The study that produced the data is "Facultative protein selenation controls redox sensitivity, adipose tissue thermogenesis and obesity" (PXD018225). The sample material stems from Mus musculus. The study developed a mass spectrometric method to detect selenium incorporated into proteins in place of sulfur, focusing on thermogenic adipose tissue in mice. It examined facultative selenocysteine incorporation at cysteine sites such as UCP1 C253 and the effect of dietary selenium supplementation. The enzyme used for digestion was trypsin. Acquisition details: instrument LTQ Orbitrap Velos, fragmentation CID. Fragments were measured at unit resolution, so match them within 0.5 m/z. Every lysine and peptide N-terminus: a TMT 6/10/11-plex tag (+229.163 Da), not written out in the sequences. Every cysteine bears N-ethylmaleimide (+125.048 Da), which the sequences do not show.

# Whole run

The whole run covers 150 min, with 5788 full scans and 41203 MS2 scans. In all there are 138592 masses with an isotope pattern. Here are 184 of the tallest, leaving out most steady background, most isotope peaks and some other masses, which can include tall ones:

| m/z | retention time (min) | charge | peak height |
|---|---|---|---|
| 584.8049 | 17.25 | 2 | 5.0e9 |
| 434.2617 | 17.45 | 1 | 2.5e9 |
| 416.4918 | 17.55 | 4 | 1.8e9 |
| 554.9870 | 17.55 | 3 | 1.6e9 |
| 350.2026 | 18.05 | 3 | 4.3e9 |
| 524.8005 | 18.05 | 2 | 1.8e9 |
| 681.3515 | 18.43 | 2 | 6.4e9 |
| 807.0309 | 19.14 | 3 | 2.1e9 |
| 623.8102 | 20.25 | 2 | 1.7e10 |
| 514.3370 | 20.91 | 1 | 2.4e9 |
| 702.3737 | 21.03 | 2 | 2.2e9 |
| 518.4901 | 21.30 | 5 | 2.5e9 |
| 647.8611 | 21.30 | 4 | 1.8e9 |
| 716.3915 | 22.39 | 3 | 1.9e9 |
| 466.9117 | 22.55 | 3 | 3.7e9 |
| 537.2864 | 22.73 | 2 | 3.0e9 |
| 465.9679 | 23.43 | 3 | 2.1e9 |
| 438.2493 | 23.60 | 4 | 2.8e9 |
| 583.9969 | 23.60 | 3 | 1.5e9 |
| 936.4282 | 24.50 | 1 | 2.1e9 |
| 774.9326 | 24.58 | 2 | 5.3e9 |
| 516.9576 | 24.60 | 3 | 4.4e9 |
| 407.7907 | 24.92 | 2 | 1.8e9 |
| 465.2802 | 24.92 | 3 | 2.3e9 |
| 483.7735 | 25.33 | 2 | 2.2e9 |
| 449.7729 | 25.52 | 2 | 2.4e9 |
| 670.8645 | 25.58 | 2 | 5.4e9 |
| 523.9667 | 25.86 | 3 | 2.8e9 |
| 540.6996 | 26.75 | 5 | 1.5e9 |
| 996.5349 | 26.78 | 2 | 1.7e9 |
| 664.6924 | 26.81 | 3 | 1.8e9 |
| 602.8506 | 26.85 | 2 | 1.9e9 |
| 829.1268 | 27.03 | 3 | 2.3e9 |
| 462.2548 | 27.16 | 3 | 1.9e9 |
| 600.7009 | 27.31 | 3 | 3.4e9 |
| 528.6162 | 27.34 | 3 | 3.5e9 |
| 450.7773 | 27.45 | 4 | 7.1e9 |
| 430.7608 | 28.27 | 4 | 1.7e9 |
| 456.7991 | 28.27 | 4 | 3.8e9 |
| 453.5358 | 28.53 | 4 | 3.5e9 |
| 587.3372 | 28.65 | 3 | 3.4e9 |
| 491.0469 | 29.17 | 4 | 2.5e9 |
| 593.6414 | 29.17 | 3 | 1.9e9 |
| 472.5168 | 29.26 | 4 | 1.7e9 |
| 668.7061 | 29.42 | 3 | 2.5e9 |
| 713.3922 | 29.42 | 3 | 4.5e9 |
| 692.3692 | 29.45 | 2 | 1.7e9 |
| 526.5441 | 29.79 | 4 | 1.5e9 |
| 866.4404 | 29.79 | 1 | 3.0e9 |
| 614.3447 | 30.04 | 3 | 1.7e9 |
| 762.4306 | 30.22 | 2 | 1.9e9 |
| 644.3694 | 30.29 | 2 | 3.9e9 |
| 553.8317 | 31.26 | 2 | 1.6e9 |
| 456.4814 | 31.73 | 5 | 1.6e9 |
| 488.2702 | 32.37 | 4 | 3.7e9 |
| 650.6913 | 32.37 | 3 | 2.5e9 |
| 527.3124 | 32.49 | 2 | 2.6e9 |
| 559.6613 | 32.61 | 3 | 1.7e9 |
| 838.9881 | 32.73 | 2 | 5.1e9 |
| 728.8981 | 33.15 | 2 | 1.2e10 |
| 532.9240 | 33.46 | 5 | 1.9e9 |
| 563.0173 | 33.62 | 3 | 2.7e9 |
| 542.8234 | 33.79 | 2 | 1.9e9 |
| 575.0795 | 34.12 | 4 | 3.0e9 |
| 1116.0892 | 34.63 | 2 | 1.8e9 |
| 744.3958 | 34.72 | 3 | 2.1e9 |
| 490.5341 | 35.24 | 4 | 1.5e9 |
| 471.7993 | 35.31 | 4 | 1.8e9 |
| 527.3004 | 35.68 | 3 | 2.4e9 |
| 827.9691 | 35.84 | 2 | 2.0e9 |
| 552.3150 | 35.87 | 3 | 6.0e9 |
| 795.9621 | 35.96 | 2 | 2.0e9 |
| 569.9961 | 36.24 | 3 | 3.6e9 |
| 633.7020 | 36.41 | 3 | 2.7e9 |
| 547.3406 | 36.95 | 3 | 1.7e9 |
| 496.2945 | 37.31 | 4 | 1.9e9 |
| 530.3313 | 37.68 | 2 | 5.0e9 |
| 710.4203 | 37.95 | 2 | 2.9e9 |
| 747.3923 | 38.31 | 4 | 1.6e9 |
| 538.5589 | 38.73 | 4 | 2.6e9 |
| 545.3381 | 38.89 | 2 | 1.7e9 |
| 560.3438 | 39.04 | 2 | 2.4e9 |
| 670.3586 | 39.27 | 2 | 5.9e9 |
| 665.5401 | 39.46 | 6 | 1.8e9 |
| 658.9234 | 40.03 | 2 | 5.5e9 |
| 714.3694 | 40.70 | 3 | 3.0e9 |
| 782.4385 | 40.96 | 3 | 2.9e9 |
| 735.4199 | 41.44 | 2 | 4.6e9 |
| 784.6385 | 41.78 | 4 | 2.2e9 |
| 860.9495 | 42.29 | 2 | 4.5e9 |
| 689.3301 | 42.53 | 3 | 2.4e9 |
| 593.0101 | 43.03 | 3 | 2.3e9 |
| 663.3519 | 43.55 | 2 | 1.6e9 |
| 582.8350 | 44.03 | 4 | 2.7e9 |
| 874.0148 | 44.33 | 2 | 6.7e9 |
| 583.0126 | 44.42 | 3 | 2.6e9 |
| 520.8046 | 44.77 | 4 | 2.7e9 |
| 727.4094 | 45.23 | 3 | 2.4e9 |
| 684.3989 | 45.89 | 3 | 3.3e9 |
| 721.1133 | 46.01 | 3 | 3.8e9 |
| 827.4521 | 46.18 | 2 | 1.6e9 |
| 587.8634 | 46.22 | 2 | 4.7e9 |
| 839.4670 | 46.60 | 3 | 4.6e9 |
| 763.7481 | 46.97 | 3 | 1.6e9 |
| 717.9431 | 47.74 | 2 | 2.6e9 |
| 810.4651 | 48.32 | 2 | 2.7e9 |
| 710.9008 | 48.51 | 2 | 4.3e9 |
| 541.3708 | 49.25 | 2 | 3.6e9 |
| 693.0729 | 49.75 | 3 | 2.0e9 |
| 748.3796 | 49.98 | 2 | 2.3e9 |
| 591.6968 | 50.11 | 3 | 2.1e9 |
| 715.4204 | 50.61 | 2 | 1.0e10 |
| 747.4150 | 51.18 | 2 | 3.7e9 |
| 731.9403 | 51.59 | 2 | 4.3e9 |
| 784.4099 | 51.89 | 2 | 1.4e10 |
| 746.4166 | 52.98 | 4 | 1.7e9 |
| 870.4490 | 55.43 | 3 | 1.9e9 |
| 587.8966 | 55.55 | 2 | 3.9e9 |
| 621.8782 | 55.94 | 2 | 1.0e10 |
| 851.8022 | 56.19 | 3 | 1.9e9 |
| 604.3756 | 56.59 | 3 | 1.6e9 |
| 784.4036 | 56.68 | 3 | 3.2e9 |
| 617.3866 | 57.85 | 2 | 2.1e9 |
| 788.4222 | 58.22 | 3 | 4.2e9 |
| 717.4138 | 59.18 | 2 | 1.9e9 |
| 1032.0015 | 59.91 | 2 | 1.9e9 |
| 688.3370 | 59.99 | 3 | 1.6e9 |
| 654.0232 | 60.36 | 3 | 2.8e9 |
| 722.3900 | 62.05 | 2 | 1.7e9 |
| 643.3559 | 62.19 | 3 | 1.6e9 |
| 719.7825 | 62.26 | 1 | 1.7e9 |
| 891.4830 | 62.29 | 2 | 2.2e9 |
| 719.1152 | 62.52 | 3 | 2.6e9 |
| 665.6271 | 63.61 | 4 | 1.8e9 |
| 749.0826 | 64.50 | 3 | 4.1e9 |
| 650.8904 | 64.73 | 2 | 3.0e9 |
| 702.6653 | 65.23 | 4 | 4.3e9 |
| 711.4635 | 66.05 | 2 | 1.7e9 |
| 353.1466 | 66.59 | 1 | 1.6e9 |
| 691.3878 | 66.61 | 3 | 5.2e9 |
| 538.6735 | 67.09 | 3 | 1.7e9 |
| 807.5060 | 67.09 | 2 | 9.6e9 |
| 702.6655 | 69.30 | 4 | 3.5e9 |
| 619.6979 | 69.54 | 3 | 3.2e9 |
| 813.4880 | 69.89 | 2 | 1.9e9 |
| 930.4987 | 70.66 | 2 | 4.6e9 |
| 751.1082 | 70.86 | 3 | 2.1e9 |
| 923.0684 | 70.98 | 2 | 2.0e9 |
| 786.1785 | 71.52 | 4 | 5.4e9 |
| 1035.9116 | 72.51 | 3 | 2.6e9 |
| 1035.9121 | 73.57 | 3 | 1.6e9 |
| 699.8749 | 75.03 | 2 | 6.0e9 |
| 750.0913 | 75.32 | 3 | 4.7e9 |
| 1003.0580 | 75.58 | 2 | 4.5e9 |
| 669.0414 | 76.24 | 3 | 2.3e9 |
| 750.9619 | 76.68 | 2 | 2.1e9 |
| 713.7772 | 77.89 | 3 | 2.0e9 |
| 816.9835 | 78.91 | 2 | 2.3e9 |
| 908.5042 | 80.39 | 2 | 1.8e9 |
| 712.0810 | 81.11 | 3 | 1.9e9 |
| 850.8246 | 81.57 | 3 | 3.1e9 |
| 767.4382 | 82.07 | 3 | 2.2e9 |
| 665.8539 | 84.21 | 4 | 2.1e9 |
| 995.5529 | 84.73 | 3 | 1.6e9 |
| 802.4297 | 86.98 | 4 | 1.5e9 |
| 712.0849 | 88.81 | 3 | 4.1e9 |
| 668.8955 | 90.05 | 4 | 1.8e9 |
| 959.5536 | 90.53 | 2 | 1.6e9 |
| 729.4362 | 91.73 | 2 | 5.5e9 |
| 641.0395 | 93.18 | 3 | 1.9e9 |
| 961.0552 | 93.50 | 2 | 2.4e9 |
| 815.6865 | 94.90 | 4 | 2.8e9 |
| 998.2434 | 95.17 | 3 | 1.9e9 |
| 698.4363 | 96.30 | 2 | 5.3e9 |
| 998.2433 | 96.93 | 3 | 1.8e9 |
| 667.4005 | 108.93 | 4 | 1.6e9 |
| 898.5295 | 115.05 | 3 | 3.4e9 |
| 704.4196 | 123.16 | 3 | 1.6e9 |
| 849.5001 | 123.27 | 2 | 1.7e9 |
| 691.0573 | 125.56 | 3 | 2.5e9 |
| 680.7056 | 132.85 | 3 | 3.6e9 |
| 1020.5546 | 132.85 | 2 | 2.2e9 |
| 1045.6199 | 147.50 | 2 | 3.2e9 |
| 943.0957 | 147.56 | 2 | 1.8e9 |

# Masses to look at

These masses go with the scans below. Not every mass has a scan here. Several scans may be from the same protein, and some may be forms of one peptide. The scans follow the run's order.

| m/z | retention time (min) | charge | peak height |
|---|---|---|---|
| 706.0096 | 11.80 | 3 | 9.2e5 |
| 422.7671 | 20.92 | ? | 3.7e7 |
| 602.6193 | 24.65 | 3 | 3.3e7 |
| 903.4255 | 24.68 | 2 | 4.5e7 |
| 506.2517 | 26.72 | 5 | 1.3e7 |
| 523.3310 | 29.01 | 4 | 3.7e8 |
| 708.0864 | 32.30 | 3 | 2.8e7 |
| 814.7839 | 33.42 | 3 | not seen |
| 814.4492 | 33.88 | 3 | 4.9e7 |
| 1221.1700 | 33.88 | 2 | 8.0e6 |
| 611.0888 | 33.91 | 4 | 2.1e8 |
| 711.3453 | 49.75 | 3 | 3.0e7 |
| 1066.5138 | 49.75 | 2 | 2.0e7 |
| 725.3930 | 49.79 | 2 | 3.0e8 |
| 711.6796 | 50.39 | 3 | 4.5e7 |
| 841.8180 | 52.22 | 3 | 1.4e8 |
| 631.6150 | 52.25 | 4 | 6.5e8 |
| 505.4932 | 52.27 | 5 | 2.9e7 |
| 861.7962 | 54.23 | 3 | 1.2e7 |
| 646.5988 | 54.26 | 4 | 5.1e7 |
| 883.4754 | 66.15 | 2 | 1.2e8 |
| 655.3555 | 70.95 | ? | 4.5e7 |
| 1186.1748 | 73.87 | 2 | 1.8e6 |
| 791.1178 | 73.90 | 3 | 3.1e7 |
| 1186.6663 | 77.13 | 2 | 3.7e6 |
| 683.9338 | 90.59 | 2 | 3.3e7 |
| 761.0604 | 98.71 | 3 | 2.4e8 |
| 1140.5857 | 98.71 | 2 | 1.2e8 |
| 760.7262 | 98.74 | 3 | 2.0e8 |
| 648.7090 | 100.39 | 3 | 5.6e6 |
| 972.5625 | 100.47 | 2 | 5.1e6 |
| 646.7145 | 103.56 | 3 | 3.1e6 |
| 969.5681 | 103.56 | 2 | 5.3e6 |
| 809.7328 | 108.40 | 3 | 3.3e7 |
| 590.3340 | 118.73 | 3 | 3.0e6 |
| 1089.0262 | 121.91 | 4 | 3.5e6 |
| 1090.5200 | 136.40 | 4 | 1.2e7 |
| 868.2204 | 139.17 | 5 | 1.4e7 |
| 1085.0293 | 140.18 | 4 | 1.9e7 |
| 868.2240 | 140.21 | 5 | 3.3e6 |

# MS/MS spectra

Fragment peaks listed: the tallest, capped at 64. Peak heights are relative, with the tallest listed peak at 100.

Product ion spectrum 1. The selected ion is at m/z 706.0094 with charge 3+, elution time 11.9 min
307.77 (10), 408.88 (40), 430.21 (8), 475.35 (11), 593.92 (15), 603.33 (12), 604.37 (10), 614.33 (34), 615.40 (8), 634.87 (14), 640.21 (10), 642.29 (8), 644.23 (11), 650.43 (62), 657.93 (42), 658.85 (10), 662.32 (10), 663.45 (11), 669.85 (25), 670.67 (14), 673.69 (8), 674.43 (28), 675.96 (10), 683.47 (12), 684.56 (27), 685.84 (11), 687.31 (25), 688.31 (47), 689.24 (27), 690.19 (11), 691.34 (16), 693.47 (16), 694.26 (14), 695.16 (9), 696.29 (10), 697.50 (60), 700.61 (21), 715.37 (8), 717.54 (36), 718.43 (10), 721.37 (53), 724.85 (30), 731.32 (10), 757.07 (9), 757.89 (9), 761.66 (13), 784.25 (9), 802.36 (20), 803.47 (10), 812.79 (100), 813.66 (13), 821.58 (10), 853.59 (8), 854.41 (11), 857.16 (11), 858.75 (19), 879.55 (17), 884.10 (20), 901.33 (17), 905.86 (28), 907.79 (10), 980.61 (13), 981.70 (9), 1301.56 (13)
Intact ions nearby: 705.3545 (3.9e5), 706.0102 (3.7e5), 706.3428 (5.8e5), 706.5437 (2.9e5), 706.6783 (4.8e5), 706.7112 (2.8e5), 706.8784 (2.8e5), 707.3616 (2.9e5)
Possible identities:
* ERGEDCAAQAQQATQR [almost certain, 99%]
Source protein: Leucine zipper putative tumor suppressor 2 (Lzts2, Q91YU6)
Fragment assignments: b5++ at 408.88, y4 at 475.35, b8++ at 593.92, y5 at 603.33, b9++ at 657.93, b10++ at 693.47, y6 at 731.32, y7 at 802.36, y7 13C at 803.47, b12++ at 821.58, b13++ at 857.16, y15++ at 879.55, b14++ at 907.79

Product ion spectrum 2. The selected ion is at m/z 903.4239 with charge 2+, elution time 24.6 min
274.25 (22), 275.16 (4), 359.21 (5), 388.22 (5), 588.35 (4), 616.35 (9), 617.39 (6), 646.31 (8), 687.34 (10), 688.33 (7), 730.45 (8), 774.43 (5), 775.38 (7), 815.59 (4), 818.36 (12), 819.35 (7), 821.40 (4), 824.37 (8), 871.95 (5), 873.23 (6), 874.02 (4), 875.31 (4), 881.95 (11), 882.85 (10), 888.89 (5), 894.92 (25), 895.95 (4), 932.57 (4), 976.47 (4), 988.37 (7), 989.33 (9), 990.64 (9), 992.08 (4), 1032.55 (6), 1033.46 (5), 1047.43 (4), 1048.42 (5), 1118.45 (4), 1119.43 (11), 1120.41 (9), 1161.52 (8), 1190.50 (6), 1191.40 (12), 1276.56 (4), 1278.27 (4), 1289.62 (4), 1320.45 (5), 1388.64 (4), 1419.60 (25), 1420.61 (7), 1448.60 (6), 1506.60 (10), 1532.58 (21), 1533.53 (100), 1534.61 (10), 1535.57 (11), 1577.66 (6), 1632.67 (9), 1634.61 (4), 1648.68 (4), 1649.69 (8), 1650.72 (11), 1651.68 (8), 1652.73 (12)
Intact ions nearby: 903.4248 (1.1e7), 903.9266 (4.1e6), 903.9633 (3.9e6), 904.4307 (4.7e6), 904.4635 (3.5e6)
Possible identities:
* EQEAMGTAACADVR [almost certain, 99%]
Source protein: Vacuolar protein sorting-associated protein 52 homolog (Vps52, Q8C754)
Fragment assignments: y2 at 274.25, b1 at 359.21, a3 at 588.35, b3 at 616.35, b4 at 687.34, y5 at 688.33, b5 at 818.36, b5 13C at 819.35, b6 at 875.31, b7 at 976.47, y9 at 988.37, b8 at 1047.43, b9 at 1118.45, y10 at 1119.43, y10 13C at 1120.41, y11 at 1190.50, b12 at 1532.58

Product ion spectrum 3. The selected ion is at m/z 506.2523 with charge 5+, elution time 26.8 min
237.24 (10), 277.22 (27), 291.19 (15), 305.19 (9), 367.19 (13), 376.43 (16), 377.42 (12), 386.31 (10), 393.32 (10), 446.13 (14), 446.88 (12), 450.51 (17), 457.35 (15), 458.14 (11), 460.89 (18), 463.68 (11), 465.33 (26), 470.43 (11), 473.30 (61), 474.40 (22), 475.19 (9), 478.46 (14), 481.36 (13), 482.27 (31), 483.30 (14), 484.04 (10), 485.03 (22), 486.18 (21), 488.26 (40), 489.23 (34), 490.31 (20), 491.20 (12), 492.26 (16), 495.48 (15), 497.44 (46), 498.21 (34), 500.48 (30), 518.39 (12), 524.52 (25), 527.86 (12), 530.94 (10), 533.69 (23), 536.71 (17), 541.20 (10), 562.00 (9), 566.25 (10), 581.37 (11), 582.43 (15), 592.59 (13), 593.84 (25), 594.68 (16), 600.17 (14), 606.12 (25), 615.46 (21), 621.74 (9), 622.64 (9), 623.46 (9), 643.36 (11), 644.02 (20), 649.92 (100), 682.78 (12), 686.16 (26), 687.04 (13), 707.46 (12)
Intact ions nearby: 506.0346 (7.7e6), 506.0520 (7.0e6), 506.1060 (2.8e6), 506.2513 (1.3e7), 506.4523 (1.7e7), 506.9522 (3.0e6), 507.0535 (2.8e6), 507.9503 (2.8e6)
Possible identities:
* HDVMAHVHTFGHCCPK [almost certain, 99%]
Source protein: Adenylosuccinate lyase (Adsl, P54822)
Fragment assignments: b1 at 367.19, y2 at 473.30, y2 13C at 474.40, b2 at 482.27, b11+++ at 488.26, b3 at 581.37, y13+++ at 649.92

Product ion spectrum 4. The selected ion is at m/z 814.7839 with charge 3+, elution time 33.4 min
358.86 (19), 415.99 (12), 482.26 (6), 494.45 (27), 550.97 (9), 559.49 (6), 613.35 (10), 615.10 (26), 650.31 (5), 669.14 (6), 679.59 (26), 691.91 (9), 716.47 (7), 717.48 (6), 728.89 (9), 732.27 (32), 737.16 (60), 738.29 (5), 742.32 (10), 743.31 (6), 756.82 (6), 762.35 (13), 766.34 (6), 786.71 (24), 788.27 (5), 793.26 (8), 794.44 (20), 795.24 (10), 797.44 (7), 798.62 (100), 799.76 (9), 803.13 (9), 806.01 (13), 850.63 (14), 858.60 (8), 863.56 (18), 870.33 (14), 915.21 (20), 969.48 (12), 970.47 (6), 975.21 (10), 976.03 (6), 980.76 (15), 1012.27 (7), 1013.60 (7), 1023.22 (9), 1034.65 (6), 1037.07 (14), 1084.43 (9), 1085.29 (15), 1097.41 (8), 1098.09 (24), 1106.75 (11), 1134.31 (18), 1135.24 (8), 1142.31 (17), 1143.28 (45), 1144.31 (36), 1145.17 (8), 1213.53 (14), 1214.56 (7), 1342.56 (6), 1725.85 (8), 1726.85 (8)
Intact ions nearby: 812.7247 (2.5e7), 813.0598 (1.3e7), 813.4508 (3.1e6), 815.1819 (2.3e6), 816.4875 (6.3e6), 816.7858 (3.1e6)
Possible identities:
* KASLELQEDVQEMHAVR via the M+1 peak [almost certain, 99%]
Source protein: 5-aminolevulinate synthase, non-specific, mitochondrial (Alas1, Q8VC19)
Fragment assignments: y4 at 482.26, b5++ at 494.45, b6++ at 550.97, a1 at 559.49, y5 at 613.35, b7++ at 615.10, b8++ at 679.59, b9++ at 737.16, y6 at 742.32, y6 13C at 743.31, b10++ at 786.71, b11++ at 850.63, b4 at 858.60, y7 at 870.33, b12++ at 915.21, y8 at 969.48, y8 13C at 970.47, b13++ at 980.76, y9 at 1084.43, b16++ at 1134.31, y10 at 1213.53, y10 13C at 1214.56

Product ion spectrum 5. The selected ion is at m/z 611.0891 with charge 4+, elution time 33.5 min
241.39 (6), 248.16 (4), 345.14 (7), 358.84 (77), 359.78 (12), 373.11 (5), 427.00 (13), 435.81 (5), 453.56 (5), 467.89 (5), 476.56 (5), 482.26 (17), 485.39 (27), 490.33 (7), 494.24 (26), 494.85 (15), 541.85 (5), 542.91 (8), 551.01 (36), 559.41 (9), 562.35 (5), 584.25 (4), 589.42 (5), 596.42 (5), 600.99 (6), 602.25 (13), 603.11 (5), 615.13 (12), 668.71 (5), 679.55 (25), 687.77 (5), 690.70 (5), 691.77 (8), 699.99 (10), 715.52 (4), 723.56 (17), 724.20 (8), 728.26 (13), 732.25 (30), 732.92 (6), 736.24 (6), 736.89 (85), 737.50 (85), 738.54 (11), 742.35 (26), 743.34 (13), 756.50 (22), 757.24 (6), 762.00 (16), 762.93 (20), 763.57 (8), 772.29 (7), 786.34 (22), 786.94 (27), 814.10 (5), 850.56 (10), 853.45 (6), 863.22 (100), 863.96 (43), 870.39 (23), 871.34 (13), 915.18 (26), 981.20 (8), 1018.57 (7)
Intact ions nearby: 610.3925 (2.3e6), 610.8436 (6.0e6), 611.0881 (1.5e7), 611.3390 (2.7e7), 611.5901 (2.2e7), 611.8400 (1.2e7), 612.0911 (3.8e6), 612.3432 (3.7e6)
Possible identities:
* KASLELQEDVQEMHAVR [almost certain, 99%]
Source protein: 5-aminolevulinate synthase, non-specific, mitochondrial (Alas1, Q8VC19)
Fragment assignments: y3 at 345.14, y7++ at 435.81, y4 at 482.26, y8++ at 485.39, b5++ at 494.24, y9++ at 542.91, b6++ at 551.01, a1 at 559.41, b7++ at 615.13, b8++ at 679.55, b14+++ at 699.99, b15+++ at 723.56, b9++ at 736.89, y6 at 742.35, y6 13C at 743.34, b16+++ at 756.50, b10++ at 786.94, b11++ at 850.56, y7-NH3 at 853.45, y7 at 870.39, y7 13C at 871.34, b12++ at 915.18

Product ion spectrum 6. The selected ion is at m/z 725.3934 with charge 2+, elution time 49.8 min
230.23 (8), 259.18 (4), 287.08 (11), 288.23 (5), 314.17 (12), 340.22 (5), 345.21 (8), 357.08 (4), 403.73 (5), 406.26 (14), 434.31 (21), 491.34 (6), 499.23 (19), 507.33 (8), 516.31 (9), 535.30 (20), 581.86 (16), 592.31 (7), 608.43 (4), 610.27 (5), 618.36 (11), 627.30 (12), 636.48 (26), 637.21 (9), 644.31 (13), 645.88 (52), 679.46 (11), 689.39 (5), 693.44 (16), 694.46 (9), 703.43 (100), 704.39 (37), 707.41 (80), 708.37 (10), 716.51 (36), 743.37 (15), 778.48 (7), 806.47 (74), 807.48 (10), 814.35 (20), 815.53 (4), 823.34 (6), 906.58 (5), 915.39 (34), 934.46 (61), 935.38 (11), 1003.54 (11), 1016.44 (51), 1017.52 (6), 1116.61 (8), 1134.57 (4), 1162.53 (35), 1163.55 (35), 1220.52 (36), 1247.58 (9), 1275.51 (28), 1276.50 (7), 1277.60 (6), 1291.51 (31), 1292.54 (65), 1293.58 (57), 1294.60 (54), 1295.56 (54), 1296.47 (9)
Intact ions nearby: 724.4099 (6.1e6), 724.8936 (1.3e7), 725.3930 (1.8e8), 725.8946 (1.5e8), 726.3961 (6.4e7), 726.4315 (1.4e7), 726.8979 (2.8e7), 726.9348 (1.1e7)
Possible identities:
* GFTTAVQCLR [almost certain, 99%]
Source protein: 1-acyl-sn-glycerol-3-phosphate acyltransferase gamma (Agpat3, Q9D517)
Fragment assignments: a1 at 259.18, b1 at 287.08, a2 at 406.26, b2 at 434.31, y3-NH3 at 499.23, a3 at 507.33, y3 at 516.31, b3 at 535.30, a4 at 608.43, b4-H2O at 618.36, y4-NH3 at 627.30, b4 at 636.48, y4 at 644.31, b5-H2O at 689.39, b5 at 707.41, b5 13C at 708.37, precursor-H2O++ at 716.51, y5 at 743.37, a6 at 778.48, b6 at 806.47, b6 13C at 807.48, y6 at 814.35, y6 13C at 815.53, a7 at 906.58, y7 at 915.39, b7 at 934.46, b7 13C at 935.38, y8 at 1016.44, y8 13C at 1017.52, a8 at 1134.57, b8 at 1162.53, y9 at 1163.55, a9 at 1247.58, b9 at 1275.51, b9 13C at 1276.50

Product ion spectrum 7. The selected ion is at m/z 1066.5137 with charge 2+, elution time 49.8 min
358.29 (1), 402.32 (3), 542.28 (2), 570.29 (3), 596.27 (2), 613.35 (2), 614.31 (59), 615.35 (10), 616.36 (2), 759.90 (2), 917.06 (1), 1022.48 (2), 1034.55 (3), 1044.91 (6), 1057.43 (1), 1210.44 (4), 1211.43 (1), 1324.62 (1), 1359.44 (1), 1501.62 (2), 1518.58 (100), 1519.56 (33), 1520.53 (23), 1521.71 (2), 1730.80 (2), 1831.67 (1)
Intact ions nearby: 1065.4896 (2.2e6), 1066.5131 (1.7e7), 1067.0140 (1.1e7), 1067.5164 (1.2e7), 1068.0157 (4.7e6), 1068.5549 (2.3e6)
Possible identities:
* ATPDPPNPSGQCPICR [highly likely, 90%]
Source protein: Large ribosomal subunit protein mL66 (Mrps18a, Q99N85)
Fragment assignments: b2 at 402.32, y4 at 613.35, b4 at 614.31, b4 13C at 615.35, y9 at 1210.44, y9 13C at 1211.43, y12 at 1518.58, y12 13C at 1519.56, y14 at 1730.80

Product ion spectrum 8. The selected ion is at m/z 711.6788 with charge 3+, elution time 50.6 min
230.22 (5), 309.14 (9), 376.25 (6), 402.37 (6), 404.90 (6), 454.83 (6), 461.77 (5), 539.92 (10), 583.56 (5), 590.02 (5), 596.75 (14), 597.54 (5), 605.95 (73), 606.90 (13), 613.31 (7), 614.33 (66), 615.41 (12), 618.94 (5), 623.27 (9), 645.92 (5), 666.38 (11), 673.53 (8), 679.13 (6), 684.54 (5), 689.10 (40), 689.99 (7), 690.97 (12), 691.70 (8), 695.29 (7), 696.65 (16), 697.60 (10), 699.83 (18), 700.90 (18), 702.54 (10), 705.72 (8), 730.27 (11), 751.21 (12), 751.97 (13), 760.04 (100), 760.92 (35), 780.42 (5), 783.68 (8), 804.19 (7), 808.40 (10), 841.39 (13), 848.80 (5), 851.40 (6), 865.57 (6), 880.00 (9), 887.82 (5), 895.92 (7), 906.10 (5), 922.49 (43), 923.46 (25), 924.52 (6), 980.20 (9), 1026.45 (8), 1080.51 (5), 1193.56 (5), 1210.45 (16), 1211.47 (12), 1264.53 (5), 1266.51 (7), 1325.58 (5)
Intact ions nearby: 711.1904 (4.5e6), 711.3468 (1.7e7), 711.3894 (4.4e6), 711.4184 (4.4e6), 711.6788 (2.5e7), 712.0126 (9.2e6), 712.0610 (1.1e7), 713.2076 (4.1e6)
Possible identities:
* ATPDPPNPSGQCPICR via the M+1 peak [highly likely, 85%]
* other [less likely, 15%]
Source protein: Large ribosomal subunit protein mL66 (Mrps18a, Q99N85)
Fragment assignments: b2 at 402.37, y9-H2O++ at 596.75, y9++ at 605.95, y4 at 613.31, b4 at 614.33, b4 13C at 615.41, y11-H2O++ at 702.54, precursor-H2O+++ at 705.72, y12++ at 760.04, a6 at 780.42, b6 at 808.40, y5 at 841.39, b14++ at 865.57, b7 at 922.49, b7 13C at 923.46, y7 at 1026.45, y9 at 1210.45, y9 13C at 1211.47

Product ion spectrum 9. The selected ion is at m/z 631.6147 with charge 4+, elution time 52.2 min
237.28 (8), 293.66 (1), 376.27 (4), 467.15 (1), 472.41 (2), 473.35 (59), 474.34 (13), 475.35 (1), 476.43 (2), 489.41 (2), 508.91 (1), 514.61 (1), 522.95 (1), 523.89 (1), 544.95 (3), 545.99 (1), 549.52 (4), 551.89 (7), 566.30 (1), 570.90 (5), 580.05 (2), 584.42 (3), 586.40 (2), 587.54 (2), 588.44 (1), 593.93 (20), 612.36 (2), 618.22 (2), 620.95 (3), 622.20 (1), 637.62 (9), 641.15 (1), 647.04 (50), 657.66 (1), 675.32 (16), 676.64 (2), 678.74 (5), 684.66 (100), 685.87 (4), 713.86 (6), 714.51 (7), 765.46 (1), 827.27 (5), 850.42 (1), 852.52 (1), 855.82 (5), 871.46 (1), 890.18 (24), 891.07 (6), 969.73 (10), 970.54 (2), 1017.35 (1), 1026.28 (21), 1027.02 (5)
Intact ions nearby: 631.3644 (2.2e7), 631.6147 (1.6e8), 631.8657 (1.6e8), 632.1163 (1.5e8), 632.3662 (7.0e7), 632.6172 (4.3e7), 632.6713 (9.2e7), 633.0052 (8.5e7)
Possible identities:
* AGLLPNHRPQLPEGCLPK [almost certain, 99%]
Source protein: Large ribosomal subunit protein mL66 (Mrps18a, Q99N85)
Fragment assignments: y2++ at 237.28, y1 at 376.27, y2 at 473.35, y2 13C at 474.34, b8++ at 544.95, y7++ at 549.52, b4 at 584.42, y3 at 586.40, b15+++ at 647.04, b16+++ at 684.66, b11++ at 713.86, b13++ at 827.27, b15++ at 969.73, b16++ at 1026.28, y15++ at 1027.02

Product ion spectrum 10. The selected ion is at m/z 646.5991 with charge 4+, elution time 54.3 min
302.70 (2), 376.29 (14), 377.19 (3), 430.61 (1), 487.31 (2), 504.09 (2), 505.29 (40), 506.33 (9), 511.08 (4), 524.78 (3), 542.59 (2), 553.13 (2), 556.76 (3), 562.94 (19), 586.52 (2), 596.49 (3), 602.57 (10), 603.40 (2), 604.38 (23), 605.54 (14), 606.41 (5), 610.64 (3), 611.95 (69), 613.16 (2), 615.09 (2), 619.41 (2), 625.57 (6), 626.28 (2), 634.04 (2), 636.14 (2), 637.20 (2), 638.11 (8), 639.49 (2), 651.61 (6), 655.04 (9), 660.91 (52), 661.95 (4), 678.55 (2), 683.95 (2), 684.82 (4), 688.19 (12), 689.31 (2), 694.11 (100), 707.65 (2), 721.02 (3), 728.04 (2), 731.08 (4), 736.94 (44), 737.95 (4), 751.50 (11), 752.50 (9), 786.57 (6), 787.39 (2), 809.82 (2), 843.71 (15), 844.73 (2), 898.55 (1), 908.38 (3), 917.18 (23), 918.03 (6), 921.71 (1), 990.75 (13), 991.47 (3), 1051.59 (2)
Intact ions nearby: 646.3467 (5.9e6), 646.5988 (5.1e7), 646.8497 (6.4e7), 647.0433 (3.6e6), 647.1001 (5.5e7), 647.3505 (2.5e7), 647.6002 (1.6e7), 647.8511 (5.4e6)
Possible identities:
* IAPTPHHTPQMMNFFVEK [almost certain, 99%]
Source protein: 5-aminolevulinate synthase, non-specific, mitochondrial (Alas1, Q8VC19)
Fragment assignments: y3++ at 302.70, y1 at 376.29, y1 13C at 377.19, y2-H2O at 487.31, y2 at 505.29, y2 13C at 506.33, b13+++ at 562.94, y3 at 604.38, b14+++ at 611.95, b15+++ at 660.91, b16+++ at 694.11, b11++ at 721.02, b17+++ at 736.94, y4 at 751.50, b12++ at 786.57, b13++ at 843.71, b14++ at 917.18, b15++ at 990.75

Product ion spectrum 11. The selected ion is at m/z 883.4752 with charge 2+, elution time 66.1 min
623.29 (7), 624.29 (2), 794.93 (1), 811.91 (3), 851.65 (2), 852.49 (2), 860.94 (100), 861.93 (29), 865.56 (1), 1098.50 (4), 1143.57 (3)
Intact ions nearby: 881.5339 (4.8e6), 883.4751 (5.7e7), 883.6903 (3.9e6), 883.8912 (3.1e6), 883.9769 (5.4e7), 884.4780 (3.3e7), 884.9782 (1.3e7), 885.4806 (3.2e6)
Possible identities: unassigned

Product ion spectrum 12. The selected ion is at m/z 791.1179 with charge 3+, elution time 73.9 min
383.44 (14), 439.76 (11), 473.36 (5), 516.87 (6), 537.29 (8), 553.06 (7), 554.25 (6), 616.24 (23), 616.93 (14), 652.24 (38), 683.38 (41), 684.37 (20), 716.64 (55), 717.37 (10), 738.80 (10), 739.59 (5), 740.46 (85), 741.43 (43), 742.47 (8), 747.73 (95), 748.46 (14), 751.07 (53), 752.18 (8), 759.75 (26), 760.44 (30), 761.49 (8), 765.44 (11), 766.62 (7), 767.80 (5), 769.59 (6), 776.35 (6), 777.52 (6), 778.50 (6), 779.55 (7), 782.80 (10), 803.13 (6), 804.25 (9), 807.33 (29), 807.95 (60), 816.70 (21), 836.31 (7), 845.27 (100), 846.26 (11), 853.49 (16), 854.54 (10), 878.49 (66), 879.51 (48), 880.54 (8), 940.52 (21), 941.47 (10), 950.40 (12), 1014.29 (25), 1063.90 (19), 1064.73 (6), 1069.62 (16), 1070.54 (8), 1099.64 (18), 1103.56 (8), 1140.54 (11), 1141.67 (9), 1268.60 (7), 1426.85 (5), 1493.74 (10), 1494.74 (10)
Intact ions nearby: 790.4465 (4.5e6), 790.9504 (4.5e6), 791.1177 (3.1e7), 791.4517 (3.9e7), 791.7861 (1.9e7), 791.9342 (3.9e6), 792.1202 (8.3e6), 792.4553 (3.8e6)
Possible identities:
* GIHVEIPGAQAESLGPLQVAR [almost certain, 99%]
Source protein: Electron transfer flavoprotein subunit beta (Etfb, Q9DCW4)
Fragment assignments: b5++ at 383.44, b6++ at 439.76, y4 at 473.36, b8++ at 516.87, b3 at 537.29, b10++ at 616.24, b11++ at 652.24, y6 at 683.38, y6 13C at 684.37, b12++ at 716.64, y7 at 740.46, y7 13C at 741.43, y15++ at 747.73, b13-H2O++ at 751.07, b13++ at 759.75, b5 at 765.44, b5 13C at 766.62, y16++ at 804.25, b14-H2O++ at 807.33, b14++ at 816.70, b15++ at 845.27, y8 at 853.49, y8 13C at 854.54, b6 at 878.49, b6 13C at 879.51, y9 at 940.52, y9 13C at 941.47, b17++ at 950.40, b18++ at 1014.29, b19++ at 1063.90, y10 at 1069.62, y10 13C at 1070.54, b9 at 1103.56, y11 at 1140.54, y11 13C at 1141.67, y12 at 1268.60, y15 at 1493.74, y15 13C at 1494.74

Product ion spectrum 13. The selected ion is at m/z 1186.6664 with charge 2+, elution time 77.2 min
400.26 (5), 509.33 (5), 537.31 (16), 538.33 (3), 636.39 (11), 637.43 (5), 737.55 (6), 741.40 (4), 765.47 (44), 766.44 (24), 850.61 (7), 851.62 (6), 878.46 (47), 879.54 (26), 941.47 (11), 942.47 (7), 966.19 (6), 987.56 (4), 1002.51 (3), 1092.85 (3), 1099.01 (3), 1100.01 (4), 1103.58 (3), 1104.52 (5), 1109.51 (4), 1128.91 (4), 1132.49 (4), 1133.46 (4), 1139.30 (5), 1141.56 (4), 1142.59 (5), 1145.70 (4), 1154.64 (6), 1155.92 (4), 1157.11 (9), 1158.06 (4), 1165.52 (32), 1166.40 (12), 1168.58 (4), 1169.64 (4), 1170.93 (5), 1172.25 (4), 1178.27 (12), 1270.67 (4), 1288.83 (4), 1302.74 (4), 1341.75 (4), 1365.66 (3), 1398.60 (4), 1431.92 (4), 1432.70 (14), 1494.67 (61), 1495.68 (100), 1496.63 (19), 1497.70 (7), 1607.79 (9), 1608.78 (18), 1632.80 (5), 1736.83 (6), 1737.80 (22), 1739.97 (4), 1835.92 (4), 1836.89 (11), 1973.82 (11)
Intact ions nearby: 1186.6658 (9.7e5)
Compared with scan 12, the neutral mass is about 0.99 Da heavier. Shared peaks include scan 12's b3, b5, b6 and b9.
Possible identities:
* GIHVEIPGAQAESLGPLQ[Deamidated]VAR [highly likely, 85%]
* other [less likely, 15%]
Source protein: Electron transfer flavoprotein subunit beta (Etfb, Q9DCW4)
Fragment assignments: b2 at 400.26, a3 at 509.33, b3 at 537.31, b3 13C at 538.33, b4 at 636.39, b4 13C at 637.43, y7 at 741.40, b5 at 765.47, b5 13C at 766.44, a6 at 850.61, b6 at 878.46, b6 13C at 879.54, y9 at 941.47, y9 13C at 942.47, b9 at 1103.58, y11 at 1141.56, b11 at 1302.74, y15 at 1494.67, y16 at 1607.79, y17 at 1736.83, y18 at 1835.92

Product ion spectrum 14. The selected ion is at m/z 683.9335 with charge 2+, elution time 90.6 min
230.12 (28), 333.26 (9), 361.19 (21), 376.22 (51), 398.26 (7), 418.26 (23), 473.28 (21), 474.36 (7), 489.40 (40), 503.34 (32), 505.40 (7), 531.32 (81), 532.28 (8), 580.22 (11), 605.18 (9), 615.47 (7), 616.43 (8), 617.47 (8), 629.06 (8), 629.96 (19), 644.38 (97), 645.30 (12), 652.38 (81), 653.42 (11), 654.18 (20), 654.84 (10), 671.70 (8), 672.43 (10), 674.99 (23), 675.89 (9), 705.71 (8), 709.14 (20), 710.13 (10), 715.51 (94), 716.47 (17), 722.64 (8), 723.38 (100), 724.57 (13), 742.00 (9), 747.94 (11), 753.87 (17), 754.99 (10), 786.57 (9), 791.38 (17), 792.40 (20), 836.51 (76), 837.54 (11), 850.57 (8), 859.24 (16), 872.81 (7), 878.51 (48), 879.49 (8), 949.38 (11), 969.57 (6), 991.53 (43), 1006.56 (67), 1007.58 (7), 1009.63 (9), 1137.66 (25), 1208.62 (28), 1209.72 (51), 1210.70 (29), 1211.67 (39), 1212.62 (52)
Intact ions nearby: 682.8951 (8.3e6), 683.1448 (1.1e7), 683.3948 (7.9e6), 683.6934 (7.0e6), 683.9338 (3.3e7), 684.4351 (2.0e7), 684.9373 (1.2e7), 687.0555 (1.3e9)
Possible identities:
* MGLLAYLK [almost certain, 99%]
Source protein: 1-acyl-sn-glycerol-3-phosphate acyltransferase gamma (Agpat3, Q9D517)
Fragment assignments: a1 at 333.26, b1 at 361.19, y1 at 376.22, b2 at 418.26, y2 at 489.40, a3 at 503.34, b3 at 531.32, b3 13C at 532.28, a4 at 616.43, b4 at 644.38, b4 13C at 645.30, y3 at 652.38, y3 13C at 653.42, precursor-H2O++ at 674.99, b5 at 715.51, b5 13C at 716.47, y4 at 723.38, y4 13C at 724.57, y5 at 836.51, y5 13C at 837.54, b6 at 878.51, b6 13C at 879.49, b7 at 991.53, y7 at 1006.56, y7 13C at 1007.58

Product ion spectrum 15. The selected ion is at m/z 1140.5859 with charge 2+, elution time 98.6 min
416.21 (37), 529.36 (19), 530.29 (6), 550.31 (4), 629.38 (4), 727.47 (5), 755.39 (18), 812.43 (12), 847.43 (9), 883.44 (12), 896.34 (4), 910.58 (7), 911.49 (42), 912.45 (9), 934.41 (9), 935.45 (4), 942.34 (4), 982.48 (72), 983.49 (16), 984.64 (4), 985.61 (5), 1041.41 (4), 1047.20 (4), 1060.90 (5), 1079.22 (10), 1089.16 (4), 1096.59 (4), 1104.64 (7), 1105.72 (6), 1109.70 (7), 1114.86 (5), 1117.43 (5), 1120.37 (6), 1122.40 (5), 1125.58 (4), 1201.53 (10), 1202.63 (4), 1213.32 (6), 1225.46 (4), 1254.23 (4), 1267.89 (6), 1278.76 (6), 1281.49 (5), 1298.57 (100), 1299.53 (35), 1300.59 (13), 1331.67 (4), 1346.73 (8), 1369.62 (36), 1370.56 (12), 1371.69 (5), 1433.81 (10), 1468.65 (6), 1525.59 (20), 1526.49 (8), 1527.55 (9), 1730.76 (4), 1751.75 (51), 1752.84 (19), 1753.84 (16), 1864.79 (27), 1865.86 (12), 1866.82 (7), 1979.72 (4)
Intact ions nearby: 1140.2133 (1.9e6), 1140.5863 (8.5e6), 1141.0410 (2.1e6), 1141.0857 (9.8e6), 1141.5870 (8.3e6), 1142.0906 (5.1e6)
Possible identities:
* ADLPEGVAPPGLSPAEFCR [almost certain, 99%]
Source protein: Mitochondrial Rho GTPase 2 (Rhot2, Q8JZN7)
Fragment assignments: b2 at 416.21, b3 at 529.36, b3 13C at 530.29, y3 at 550.31, a5 at 727.47, b5 at 755.39, b6 at 812.43, y6 at 847.43, a7 at 883.44, b7 at 911.49, b7 13C at 912.45, y7 at 934.41, y7 13C at 935.45, b8 at 982.48, b8 13C at 983.49, y9 at 1104.64, y10 at 1201.53, y10 13C at 1202.63, y11-NH3 at 1281.49, y11 at 1298.57, y11 13C at 1299.53, b12 at 1346.73, y12 at 1369.62, y12 13C at 1370.56, b13 at 1433.81, y13 at 1468.65, y14 at 1525.59, y14 13C at 1526.49, b16 at 1730.76, y16 at 1751.75, y16 13C at 1752.84, y17 at 1864.79, y17 13C at 1865.86

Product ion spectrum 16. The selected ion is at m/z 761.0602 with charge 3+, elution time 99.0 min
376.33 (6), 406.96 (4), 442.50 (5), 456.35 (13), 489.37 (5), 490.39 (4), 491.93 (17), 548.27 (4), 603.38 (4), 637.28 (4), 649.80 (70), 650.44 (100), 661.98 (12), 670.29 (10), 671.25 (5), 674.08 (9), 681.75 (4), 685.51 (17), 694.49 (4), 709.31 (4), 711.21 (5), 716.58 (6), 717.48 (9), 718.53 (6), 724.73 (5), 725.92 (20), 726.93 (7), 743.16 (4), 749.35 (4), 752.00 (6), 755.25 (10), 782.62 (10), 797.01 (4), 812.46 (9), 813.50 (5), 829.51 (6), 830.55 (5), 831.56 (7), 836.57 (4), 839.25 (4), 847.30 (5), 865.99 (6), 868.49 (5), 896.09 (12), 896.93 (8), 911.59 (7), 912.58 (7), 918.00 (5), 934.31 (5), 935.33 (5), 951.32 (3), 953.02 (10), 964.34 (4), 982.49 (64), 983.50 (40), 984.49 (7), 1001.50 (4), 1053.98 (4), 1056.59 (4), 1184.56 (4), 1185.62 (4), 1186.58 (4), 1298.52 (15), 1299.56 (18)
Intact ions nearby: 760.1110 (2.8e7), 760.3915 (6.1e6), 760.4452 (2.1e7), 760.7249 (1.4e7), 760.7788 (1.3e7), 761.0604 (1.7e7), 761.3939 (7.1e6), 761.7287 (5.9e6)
Possible identities:
* ADLPEGVAPPGLSPAEFCR via the M+1 peak [highly likely, 90%]
Source protein: Mitochondrial Rho GTPase 2 (Rhot2, Q8JZN7)
Fragment assignments: b7++ at 456.35, b8++ at 491.93, y11++ at 649.80, b12++ at 674.08, y12++ at 685.51, b13++ at 717.48, y13-H2O++ at 725.92, b5 at 755.25, b6 at 812.46, b6 13C at 813.50, y6 at 847.30, b16++ at 865.99, b7 at 911.59, y7 at 934.31, b8 at 982.49, b8 13C at 983.50, y11 at 1298.52

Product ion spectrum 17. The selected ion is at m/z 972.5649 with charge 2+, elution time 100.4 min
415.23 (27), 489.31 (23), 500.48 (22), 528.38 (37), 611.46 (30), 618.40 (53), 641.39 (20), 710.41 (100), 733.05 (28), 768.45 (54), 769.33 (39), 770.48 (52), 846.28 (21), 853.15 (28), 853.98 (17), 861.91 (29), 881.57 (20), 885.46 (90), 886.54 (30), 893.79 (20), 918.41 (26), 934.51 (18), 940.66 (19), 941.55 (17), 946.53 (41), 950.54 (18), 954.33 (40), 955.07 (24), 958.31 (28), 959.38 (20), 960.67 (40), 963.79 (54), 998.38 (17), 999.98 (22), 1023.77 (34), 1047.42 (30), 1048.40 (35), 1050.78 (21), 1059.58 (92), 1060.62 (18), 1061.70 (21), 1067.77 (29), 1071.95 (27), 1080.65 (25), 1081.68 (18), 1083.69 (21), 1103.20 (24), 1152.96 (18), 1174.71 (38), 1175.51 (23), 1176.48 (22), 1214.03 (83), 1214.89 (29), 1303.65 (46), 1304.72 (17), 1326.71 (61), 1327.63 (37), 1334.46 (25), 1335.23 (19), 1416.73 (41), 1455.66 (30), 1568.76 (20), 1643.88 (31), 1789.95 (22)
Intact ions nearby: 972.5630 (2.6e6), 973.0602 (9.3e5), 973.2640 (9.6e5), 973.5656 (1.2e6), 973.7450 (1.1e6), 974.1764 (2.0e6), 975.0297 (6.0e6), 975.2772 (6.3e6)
Possible identities:
* ANILEDVNLDELK [almost certain, 99%]
Source protein: Midasin (Mdn1, A2ANY6)
Fragment assignments: b2 at 415.23, y2 at 489.31, a3 at 500.48, b3 at 528.38, y3 at 618.40, b4 at 641.39, b5 at 770.48, b6 at 885.46, b6 13C at 886.54, y6 at 960.67, precursor-H2O++ at 963.79, y7 at 1059.58, y7 13C at 1060.62, b8-H2O at 1080.65, b8-H2O 13C at 1081.68, y8 at 1174.71, y8 13C at 1175.51, y9 at 1303.65, y9 13C at 1304.72, b10 at 1326.71, b10 13C at 1327.63, y10 at 1416.73, b11 at 1455.66, b12 at 1568.76, y12 at 1643.88

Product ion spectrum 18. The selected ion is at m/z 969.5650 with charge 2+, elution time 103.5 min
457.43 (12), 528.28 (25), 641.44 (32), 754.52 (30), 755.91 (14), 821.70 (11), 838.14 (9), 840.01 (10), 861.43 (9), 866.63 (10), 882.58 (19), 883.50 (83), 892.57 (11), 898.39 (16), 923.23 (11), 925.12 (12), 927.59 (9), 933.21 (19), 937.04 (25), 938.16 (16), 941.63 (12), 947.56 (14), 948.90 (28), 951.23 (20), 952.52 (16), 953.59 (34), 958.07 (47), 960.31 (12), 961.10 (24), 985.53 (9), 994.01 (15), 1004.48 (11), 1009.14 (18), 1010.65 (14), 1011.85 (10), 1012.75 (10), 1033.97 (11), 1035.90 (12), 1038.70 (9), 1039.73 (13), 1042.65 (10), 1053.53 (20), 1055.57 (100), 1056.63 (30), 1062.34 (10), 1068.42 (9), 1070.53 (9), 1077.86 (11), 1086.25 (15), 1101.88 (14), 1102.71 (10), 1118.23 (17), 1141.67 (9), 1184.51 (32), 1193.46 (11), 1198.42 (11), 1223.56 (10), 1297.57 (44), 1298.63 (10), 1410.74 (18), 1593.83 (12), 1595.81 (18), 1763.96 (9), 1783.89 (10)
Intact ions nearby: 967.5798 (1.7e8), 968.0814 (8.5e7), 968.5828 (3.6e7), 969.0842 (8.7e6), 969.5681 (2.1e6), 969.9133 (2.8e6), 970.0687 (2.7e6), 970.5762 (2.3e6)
Possible identities:
* LNALLEPGGVLTINER [almost certain, 99%]
Source protein: Midasin (Mdn1, A2ANY6)
Fragment assignments: b3 at 528.28, b4 at 641.44, b5 at 754.52, b6 at 883.50, a7 at 952.52, y10 at 1055.57, y10 13C at 1056.63, y11 at 1184.51, y12 at 1297.57, y12 13C at 1298.63, y13 at 1410.74, y15 at 1595.81, b15 at 1763.96

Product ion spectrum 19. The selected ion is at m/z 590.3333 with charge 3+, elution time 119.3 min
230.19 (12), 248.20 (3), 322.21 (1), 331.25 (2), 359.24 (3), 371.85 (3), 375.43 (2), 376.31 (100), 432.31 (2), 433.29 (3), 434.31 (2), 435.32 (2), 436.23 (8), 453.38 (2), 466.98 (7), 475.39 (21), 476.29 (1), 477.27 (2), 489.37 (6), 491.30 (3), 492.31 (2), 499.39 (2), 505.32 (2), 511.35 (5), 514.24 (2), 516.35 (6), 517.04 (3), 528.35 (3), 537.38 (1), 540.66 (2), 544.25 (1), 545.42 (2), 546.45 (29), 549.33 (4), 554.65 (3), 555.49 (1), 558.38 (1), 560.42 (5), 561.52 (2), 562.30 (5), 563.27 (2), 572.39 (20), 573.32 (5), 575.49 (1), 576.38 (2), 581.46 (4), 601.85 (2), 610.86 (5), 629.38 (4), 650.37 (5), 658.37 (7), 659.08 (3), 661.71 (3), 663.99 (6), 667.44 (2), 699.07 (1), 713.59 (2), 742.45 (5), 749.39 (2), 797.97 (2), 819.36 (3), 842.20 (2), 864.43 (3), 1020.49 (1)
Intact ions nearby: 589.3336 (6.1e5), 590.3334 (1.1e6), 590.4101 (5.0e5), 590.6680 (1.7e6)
Possible identities:
* GTVAAIYDVTLNFR [highly likely, 90%]
Source protein: 1-acyl-sn-glycerol-3-phosphate acyltransferase gamma (Agpat3, Q9D517)
Fragment assignments: y3 at 436.23, b7++ at 453.38, y4 at 549.33, b9++ at 560.42, b10++ at 610.86, b5 at 629.38, y5 at 650.37, b11++ at 667.44, b6 at 742.45, y6 at 749.39, b13++ at 797.97, y7 at 864.43

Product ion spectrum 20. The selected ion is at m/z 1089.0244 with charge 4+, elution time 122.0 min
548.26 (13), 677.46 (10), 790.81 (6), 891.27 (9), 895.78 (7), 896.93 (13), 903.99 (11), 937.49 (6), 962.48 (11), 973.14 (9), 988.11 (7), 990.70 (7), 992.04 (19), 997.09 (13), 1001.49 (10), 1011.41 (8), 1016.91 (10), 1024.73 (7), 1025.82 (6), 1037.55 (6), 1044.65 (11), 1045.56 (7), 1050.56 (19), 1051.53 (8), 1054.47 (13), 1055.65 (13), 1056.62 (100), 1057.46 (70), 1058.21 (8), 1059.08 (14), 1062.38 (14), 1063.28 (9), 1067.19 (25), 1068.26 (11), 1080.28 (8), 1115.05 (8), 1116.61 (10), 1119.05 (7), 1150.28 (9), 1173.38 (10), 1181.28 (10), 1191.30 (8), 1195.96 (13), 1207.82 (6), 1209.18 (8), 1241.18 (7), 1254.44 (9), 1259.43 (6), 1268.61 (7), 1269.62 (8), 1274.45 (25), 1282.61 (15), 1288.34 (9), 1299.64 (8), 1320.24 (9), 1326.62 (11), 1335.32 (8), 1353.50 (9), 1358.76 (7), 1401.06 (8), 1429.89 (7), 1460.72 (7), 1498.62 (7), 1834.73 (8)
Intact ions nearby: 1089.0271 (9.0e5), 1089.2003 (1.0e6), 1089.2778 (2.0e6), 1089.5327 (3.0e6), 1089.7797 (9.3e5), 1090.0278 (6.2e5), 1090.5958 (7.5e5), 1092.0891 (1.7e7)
Possible identities:
* QAIDDDCNQTGQM[Oxidation]TAGLLDWPQGTFASQVTLEGDK [highly likely, 90%]
Source protein: Electron transfer flavoprotein subunit beta (Etfb, Q9DCW4)
Fragment assignments: y3 at 548.26, y4 at 677.46, y6 at 891.27, y15++ at 903.99, y7 at 990.70, y16++ at 997.09, y17++ at 1054.47, b17++ at 1067.19, b19++ at 1181.28, y20++ at 1195.96, b20++ at 1274.45, y22++ at 1282.61

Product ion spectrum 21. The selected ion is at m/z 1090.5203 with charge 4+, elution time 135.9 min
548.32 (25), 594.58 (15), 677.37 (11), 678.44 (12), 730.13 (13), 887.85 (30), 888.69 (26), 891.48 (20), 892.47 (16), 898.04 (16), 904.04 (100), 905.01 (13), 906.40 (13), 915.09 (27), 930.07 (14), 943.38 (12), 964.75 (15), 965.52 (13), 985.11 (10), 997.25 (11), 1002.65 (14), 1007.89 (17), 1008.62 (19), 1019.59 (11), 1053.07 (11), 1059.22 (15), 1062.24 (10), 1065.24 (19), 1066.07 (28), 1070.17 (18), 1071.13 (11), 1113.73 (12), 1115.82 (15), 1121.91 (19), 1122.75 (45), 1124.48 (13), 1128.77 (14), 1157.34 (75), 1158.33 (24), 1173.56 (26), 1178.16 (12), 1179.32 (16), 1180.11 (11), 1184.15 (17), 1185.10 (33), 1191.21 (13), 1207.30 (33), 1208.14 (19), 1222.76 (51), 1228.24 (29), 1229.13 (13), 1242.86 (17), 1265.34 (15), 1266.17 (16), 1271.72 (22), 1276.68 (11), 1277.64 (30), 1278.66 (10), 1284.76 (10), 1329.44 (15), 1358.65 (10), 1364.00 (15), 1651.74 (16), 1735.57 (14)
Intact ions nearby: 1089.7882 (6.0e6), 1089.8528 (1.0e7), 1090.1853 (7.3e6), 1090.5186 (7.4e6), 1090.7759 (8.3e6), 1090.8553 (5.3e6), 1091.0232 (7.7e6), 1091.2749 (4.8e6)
Possible identities:
* QAIDDDCNQTGQMTAGLLDWPQGTFASQVTLEGDK with a sodium ion in place of a proton (+21.982 Da); the site is not settled [about even, 40%]
* other [about even, 60%]
Source protein: Electron transfer flavoprotein subunit beta (Etfb, Q9DCW4), if the peptide is right
Fragment assignments: y3 at 548.32, y4 at 677.37, b13++ at 887.85, y6 at 891.48, y15++ at 904.04, y16++ at 997.25, b17++ at 1059.22, b18++ at 1115.82, y18++ at 1121.91, b19++ at 1184.15, y20++ at 1207.30, y21++ at 1242.86, y10 at 1276.68, y23++ at 1358.65

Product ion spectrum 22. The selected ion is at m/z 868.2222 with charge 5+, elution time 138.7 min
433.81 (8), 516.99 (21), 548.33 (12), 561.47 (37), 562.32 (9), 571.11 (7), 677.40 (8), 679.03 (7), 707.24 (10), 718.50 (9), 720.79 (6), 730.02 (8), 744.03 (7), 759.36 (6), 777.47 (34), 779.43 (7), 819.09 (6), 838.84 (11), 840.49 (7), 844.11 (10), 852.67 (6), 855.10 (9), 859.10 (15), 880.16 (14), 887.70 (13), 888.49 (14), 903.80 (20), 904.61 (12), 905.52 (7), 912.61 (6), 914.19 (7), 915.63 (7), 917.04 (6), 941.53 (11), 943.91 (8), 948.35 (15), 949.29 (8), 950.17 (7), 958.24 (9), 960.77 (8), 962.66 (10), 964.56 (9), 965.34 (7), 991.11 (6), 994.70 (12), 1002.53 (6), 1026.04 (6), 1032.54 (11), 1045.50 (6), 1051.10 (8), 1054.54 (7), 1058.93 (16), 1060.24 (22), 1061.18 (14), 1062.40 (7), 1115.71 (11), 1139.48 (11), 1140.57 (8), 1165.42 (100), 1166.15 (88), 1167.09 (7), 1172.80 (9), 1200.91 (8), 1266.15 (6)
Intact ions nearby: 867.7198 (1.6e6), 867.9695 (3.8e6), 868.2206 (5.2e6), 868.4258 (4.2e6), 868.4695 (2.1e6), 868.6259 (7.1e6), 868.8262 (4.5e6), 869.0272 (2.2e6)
Possible identities:
* QAIDDDCNQTGQMTAGLLDWPQGTFASQVTLEGDK [about even, 60%]
* other [about even, 40%]
Source protein: Electron transfer flavoprotein subunit beta (Etfb, Q9DCW4), if the peptide is right
Fragment assignments: y3 at 548.33, y4 at 677.40, b6 at 887.70, b7 or b18++ at 1115.71

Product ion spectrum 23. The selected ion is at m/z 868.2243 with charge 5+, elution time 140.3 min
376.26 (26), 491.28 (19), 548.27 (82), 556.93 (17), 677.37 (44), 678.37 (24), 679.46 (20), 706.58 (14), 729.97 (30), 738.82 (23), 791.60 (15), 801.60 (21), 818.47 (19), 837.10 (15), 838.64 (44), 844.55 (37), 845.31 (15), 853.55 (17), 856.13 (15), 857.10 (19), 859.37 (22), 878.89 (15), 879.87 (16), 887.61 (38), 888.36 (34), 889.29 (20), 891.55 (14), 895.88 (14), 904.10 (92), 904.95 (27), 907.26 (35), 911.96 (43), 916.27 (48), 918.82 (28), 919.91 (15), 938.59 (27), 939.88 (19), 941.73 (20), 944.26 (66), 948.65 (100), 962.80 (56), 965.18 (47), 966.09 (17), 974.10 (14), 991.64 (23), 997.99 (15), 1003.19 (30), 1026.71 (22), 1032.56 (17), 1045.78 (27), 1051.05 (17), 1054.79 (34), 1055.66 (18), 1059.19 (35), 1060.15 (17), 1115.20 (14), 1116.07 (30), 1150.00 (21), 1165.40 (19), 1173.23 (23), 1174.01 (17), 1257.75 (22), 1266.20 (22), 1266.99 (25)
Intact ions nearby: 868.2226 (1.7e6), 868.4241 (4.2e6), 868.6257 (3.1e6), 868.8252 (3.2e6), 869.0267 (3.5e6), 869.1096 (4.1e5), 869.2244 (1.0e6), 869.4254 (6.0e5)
Against scan 20, the neutral mass is about 15.98 Da lighter. The peaks in common include that scan's y3, y4, y6, y15++ and y17++. Moved by the same mass, divided by the ion's charge: scan 20's b17++ to 1059.19, b19++ to 1173.23, b20++ to 1266.20.
Possible identities:
* QAIDDDCNQTGQMTAGLLDWPQGTFASQVTLEGDK [highly likely, 90%]
Source protein: Electron transfer flavoprotein subunit beta (Etfb, Q9DCW4)
Fragment assignments: y1 at 376.26, y2 at 491.28, y3 at 548.27, y4 at 677.37, y4 13C at 678.37, y13++ at 791.60, b6 at 887.61, y6 at 891.55, y15++ at 904.10, y17++ at 1054.79, b17++ at 1059.19, b19++ at 1173.23, b20++ at 1266.20

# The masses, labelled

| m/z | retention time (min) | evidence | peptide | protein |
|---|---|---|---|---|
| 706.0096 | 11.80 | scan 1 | ERGEDCAAQAQQATQR | Lzts2 |
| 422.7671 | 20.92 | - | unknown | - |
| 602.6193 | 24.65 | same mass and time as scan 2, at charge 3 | EQEAMGTAACADVR | Vps52 |
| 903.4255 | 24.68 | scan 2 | EQEAMGTAACADVR | Vps52 |
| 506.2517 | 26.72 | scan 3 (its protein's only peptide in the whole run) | HDVMAHVHTFGHCCPK | Adsl (rests on one peptide) |
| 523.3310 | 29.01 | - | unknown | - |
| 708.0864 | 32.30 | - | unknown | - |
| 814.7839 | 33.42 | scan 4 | KASLELQEDVQEMHAVR via the M+1 peak | Alas1 |
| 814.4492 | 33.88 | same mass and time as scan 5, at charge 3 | KASLELQEDVQEMHAVR | Alas1 |
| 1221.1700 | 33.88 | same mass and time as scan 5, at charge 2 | KASLELQEDVQEMHAVR | Alas1 |
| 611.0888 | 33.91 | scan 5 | KASLELQEDVQEMHAVR | Alas1 |
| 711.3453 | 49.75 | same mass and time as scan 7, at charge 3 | ATPDPPNPSGQCPICR | Mrps18a |
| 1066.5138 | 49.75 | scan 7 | ATPDPPNPSGQCPICR | Mrps18a |
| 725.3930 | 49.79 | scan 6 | GFTTAVQCLR | Agpat3 |
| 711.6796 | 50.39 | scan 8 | ATPDPPNPSGQCPICR via the M+1 peak | Mrps18a |
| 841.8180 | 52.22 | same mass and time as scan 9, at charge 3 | AGLLPNHRPQLPEGCLPK | Mrps18a |
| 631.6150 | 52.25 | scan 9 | AGLLPNHRPQLPEGCLPK | Mrps18a |
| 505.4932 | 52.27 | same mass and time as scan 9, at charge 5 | AGLLPNHRPQLPEGCLPK | Mrps18a |
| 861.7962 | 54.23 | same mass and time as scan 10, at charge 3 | IAPTPHHTPQMMNFFVEK | Alas1 |
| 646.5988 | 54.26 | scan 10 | IAPTPHHTPQMMNFFVEK | Alas1 |
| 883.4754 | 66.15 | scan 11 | unknown | - |
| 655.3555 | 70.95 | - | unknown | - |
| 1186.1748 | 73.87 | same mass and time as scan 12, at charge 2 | GIHVEIPGAQAESLGPLQVAR | Etfb |
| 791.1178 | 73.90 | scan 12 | GIHVEIPGAQAESLGPLQVAR | Etfb |
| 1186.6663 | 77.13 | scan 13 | GIHVEIPGAQAESLGPLQ[Deamidated]VAR | Etfb |
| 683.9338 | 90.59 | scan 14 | MGLLAYLK | Agpat3 |
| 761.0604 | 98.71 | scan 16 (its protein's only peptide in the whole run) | ADLPEGVAPPGLSPAEFCR via the M+1 peak | Rhot2 (rests on one peptide) |
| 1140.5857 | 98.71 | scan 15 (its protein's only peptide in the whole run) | ADLPEGVAPPGLSPAEFCR | Rhot2 (rests on one peptide) |
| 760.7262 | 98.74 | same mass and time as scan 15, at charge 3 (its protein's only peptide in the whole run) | ADLPEGVAPPGLSPAEFCR | Rhot2 (rests on one peptide) |
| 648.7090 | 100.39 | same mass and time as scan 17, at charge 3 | ANILEDVNLDELK | Mdn1 |
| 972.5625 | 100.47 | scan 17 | ANILEDVNLDELK | Mdn1 |
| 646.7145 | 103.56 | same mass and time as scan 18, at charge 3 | LNALLEPGGVLTINER | Mdn1 |
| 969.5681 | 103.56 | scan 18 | LNALLEPGGVLTINER | Mdn1 |
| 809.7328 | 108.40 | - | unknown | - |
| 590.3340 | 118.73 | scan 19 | GTVAAIYDVTLNFR | Agpat3 |
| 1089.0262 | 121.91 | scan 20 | QAIDDDCNQTGQM[Oxidation]TAGLLDWPQGTFASQVTLEGDK | Etfb |
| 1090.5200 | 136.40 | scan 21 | QAIDDDCNQTGQMTAGLLDWPQGTFASQVTLEGDK and a sodium ion in place of a proton (+21.982 Da), position not fixed by the fragments (only a guess) | Etfb, if the peptide is right |
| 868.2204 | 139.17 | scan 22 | QAIDDDCNQTGQMTAGLLDWPQGTFASQVTLEGDK (uncertain) | Etfb, if the peptide is right |
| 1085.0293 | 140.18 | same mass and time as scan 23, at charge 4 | QAIDDDCNQTGQMTAGLLDWPQGTFASQVTLEGDK | Etfb |
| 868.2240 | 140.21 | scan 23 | QAIDDDCNQTGQMTAGLLDWPQGTFASQVTLEGDK | Etfb |

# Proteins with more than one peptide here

- Scans 4, 5 and 10: 2 peptides of 5-aminolevulinate synthase, non-specific, mitochondrial (Alas1, Q8VC19). These scans cover residues 127-143 and 574-591 of its 642 residues.
- Scans 6, 14 and 19: 3 peptides of 1-acyl-sn-glycerol-3-phosphate acyltransferase gamma (Agpat3, Q9D517). These scans cover residues 1-8 and 210-233 of its 376 residues.
- Scans 7, 8 and 9: 2 peptides of Large ribosomal subunit protein mL66 (Mrps18a, Q99N85). These scans cover residues 59-74 and 125-142 of its 196 residues.
- Scans 12, 13, 20 and 23: 2 peptides of Electron transfer flavoprotein subunit beta (Etfb, Q9DCW4). These scans cover residues 86-106 and 125-159 of its 255 residues. Scans 21 and 22 may belong here too.
- Scans 17 and 18: 2 peptides of Midasin (Mdn1, A2ANY6). These scans cover residues 2250-2265 and 2866-2878 of its 5589 residues.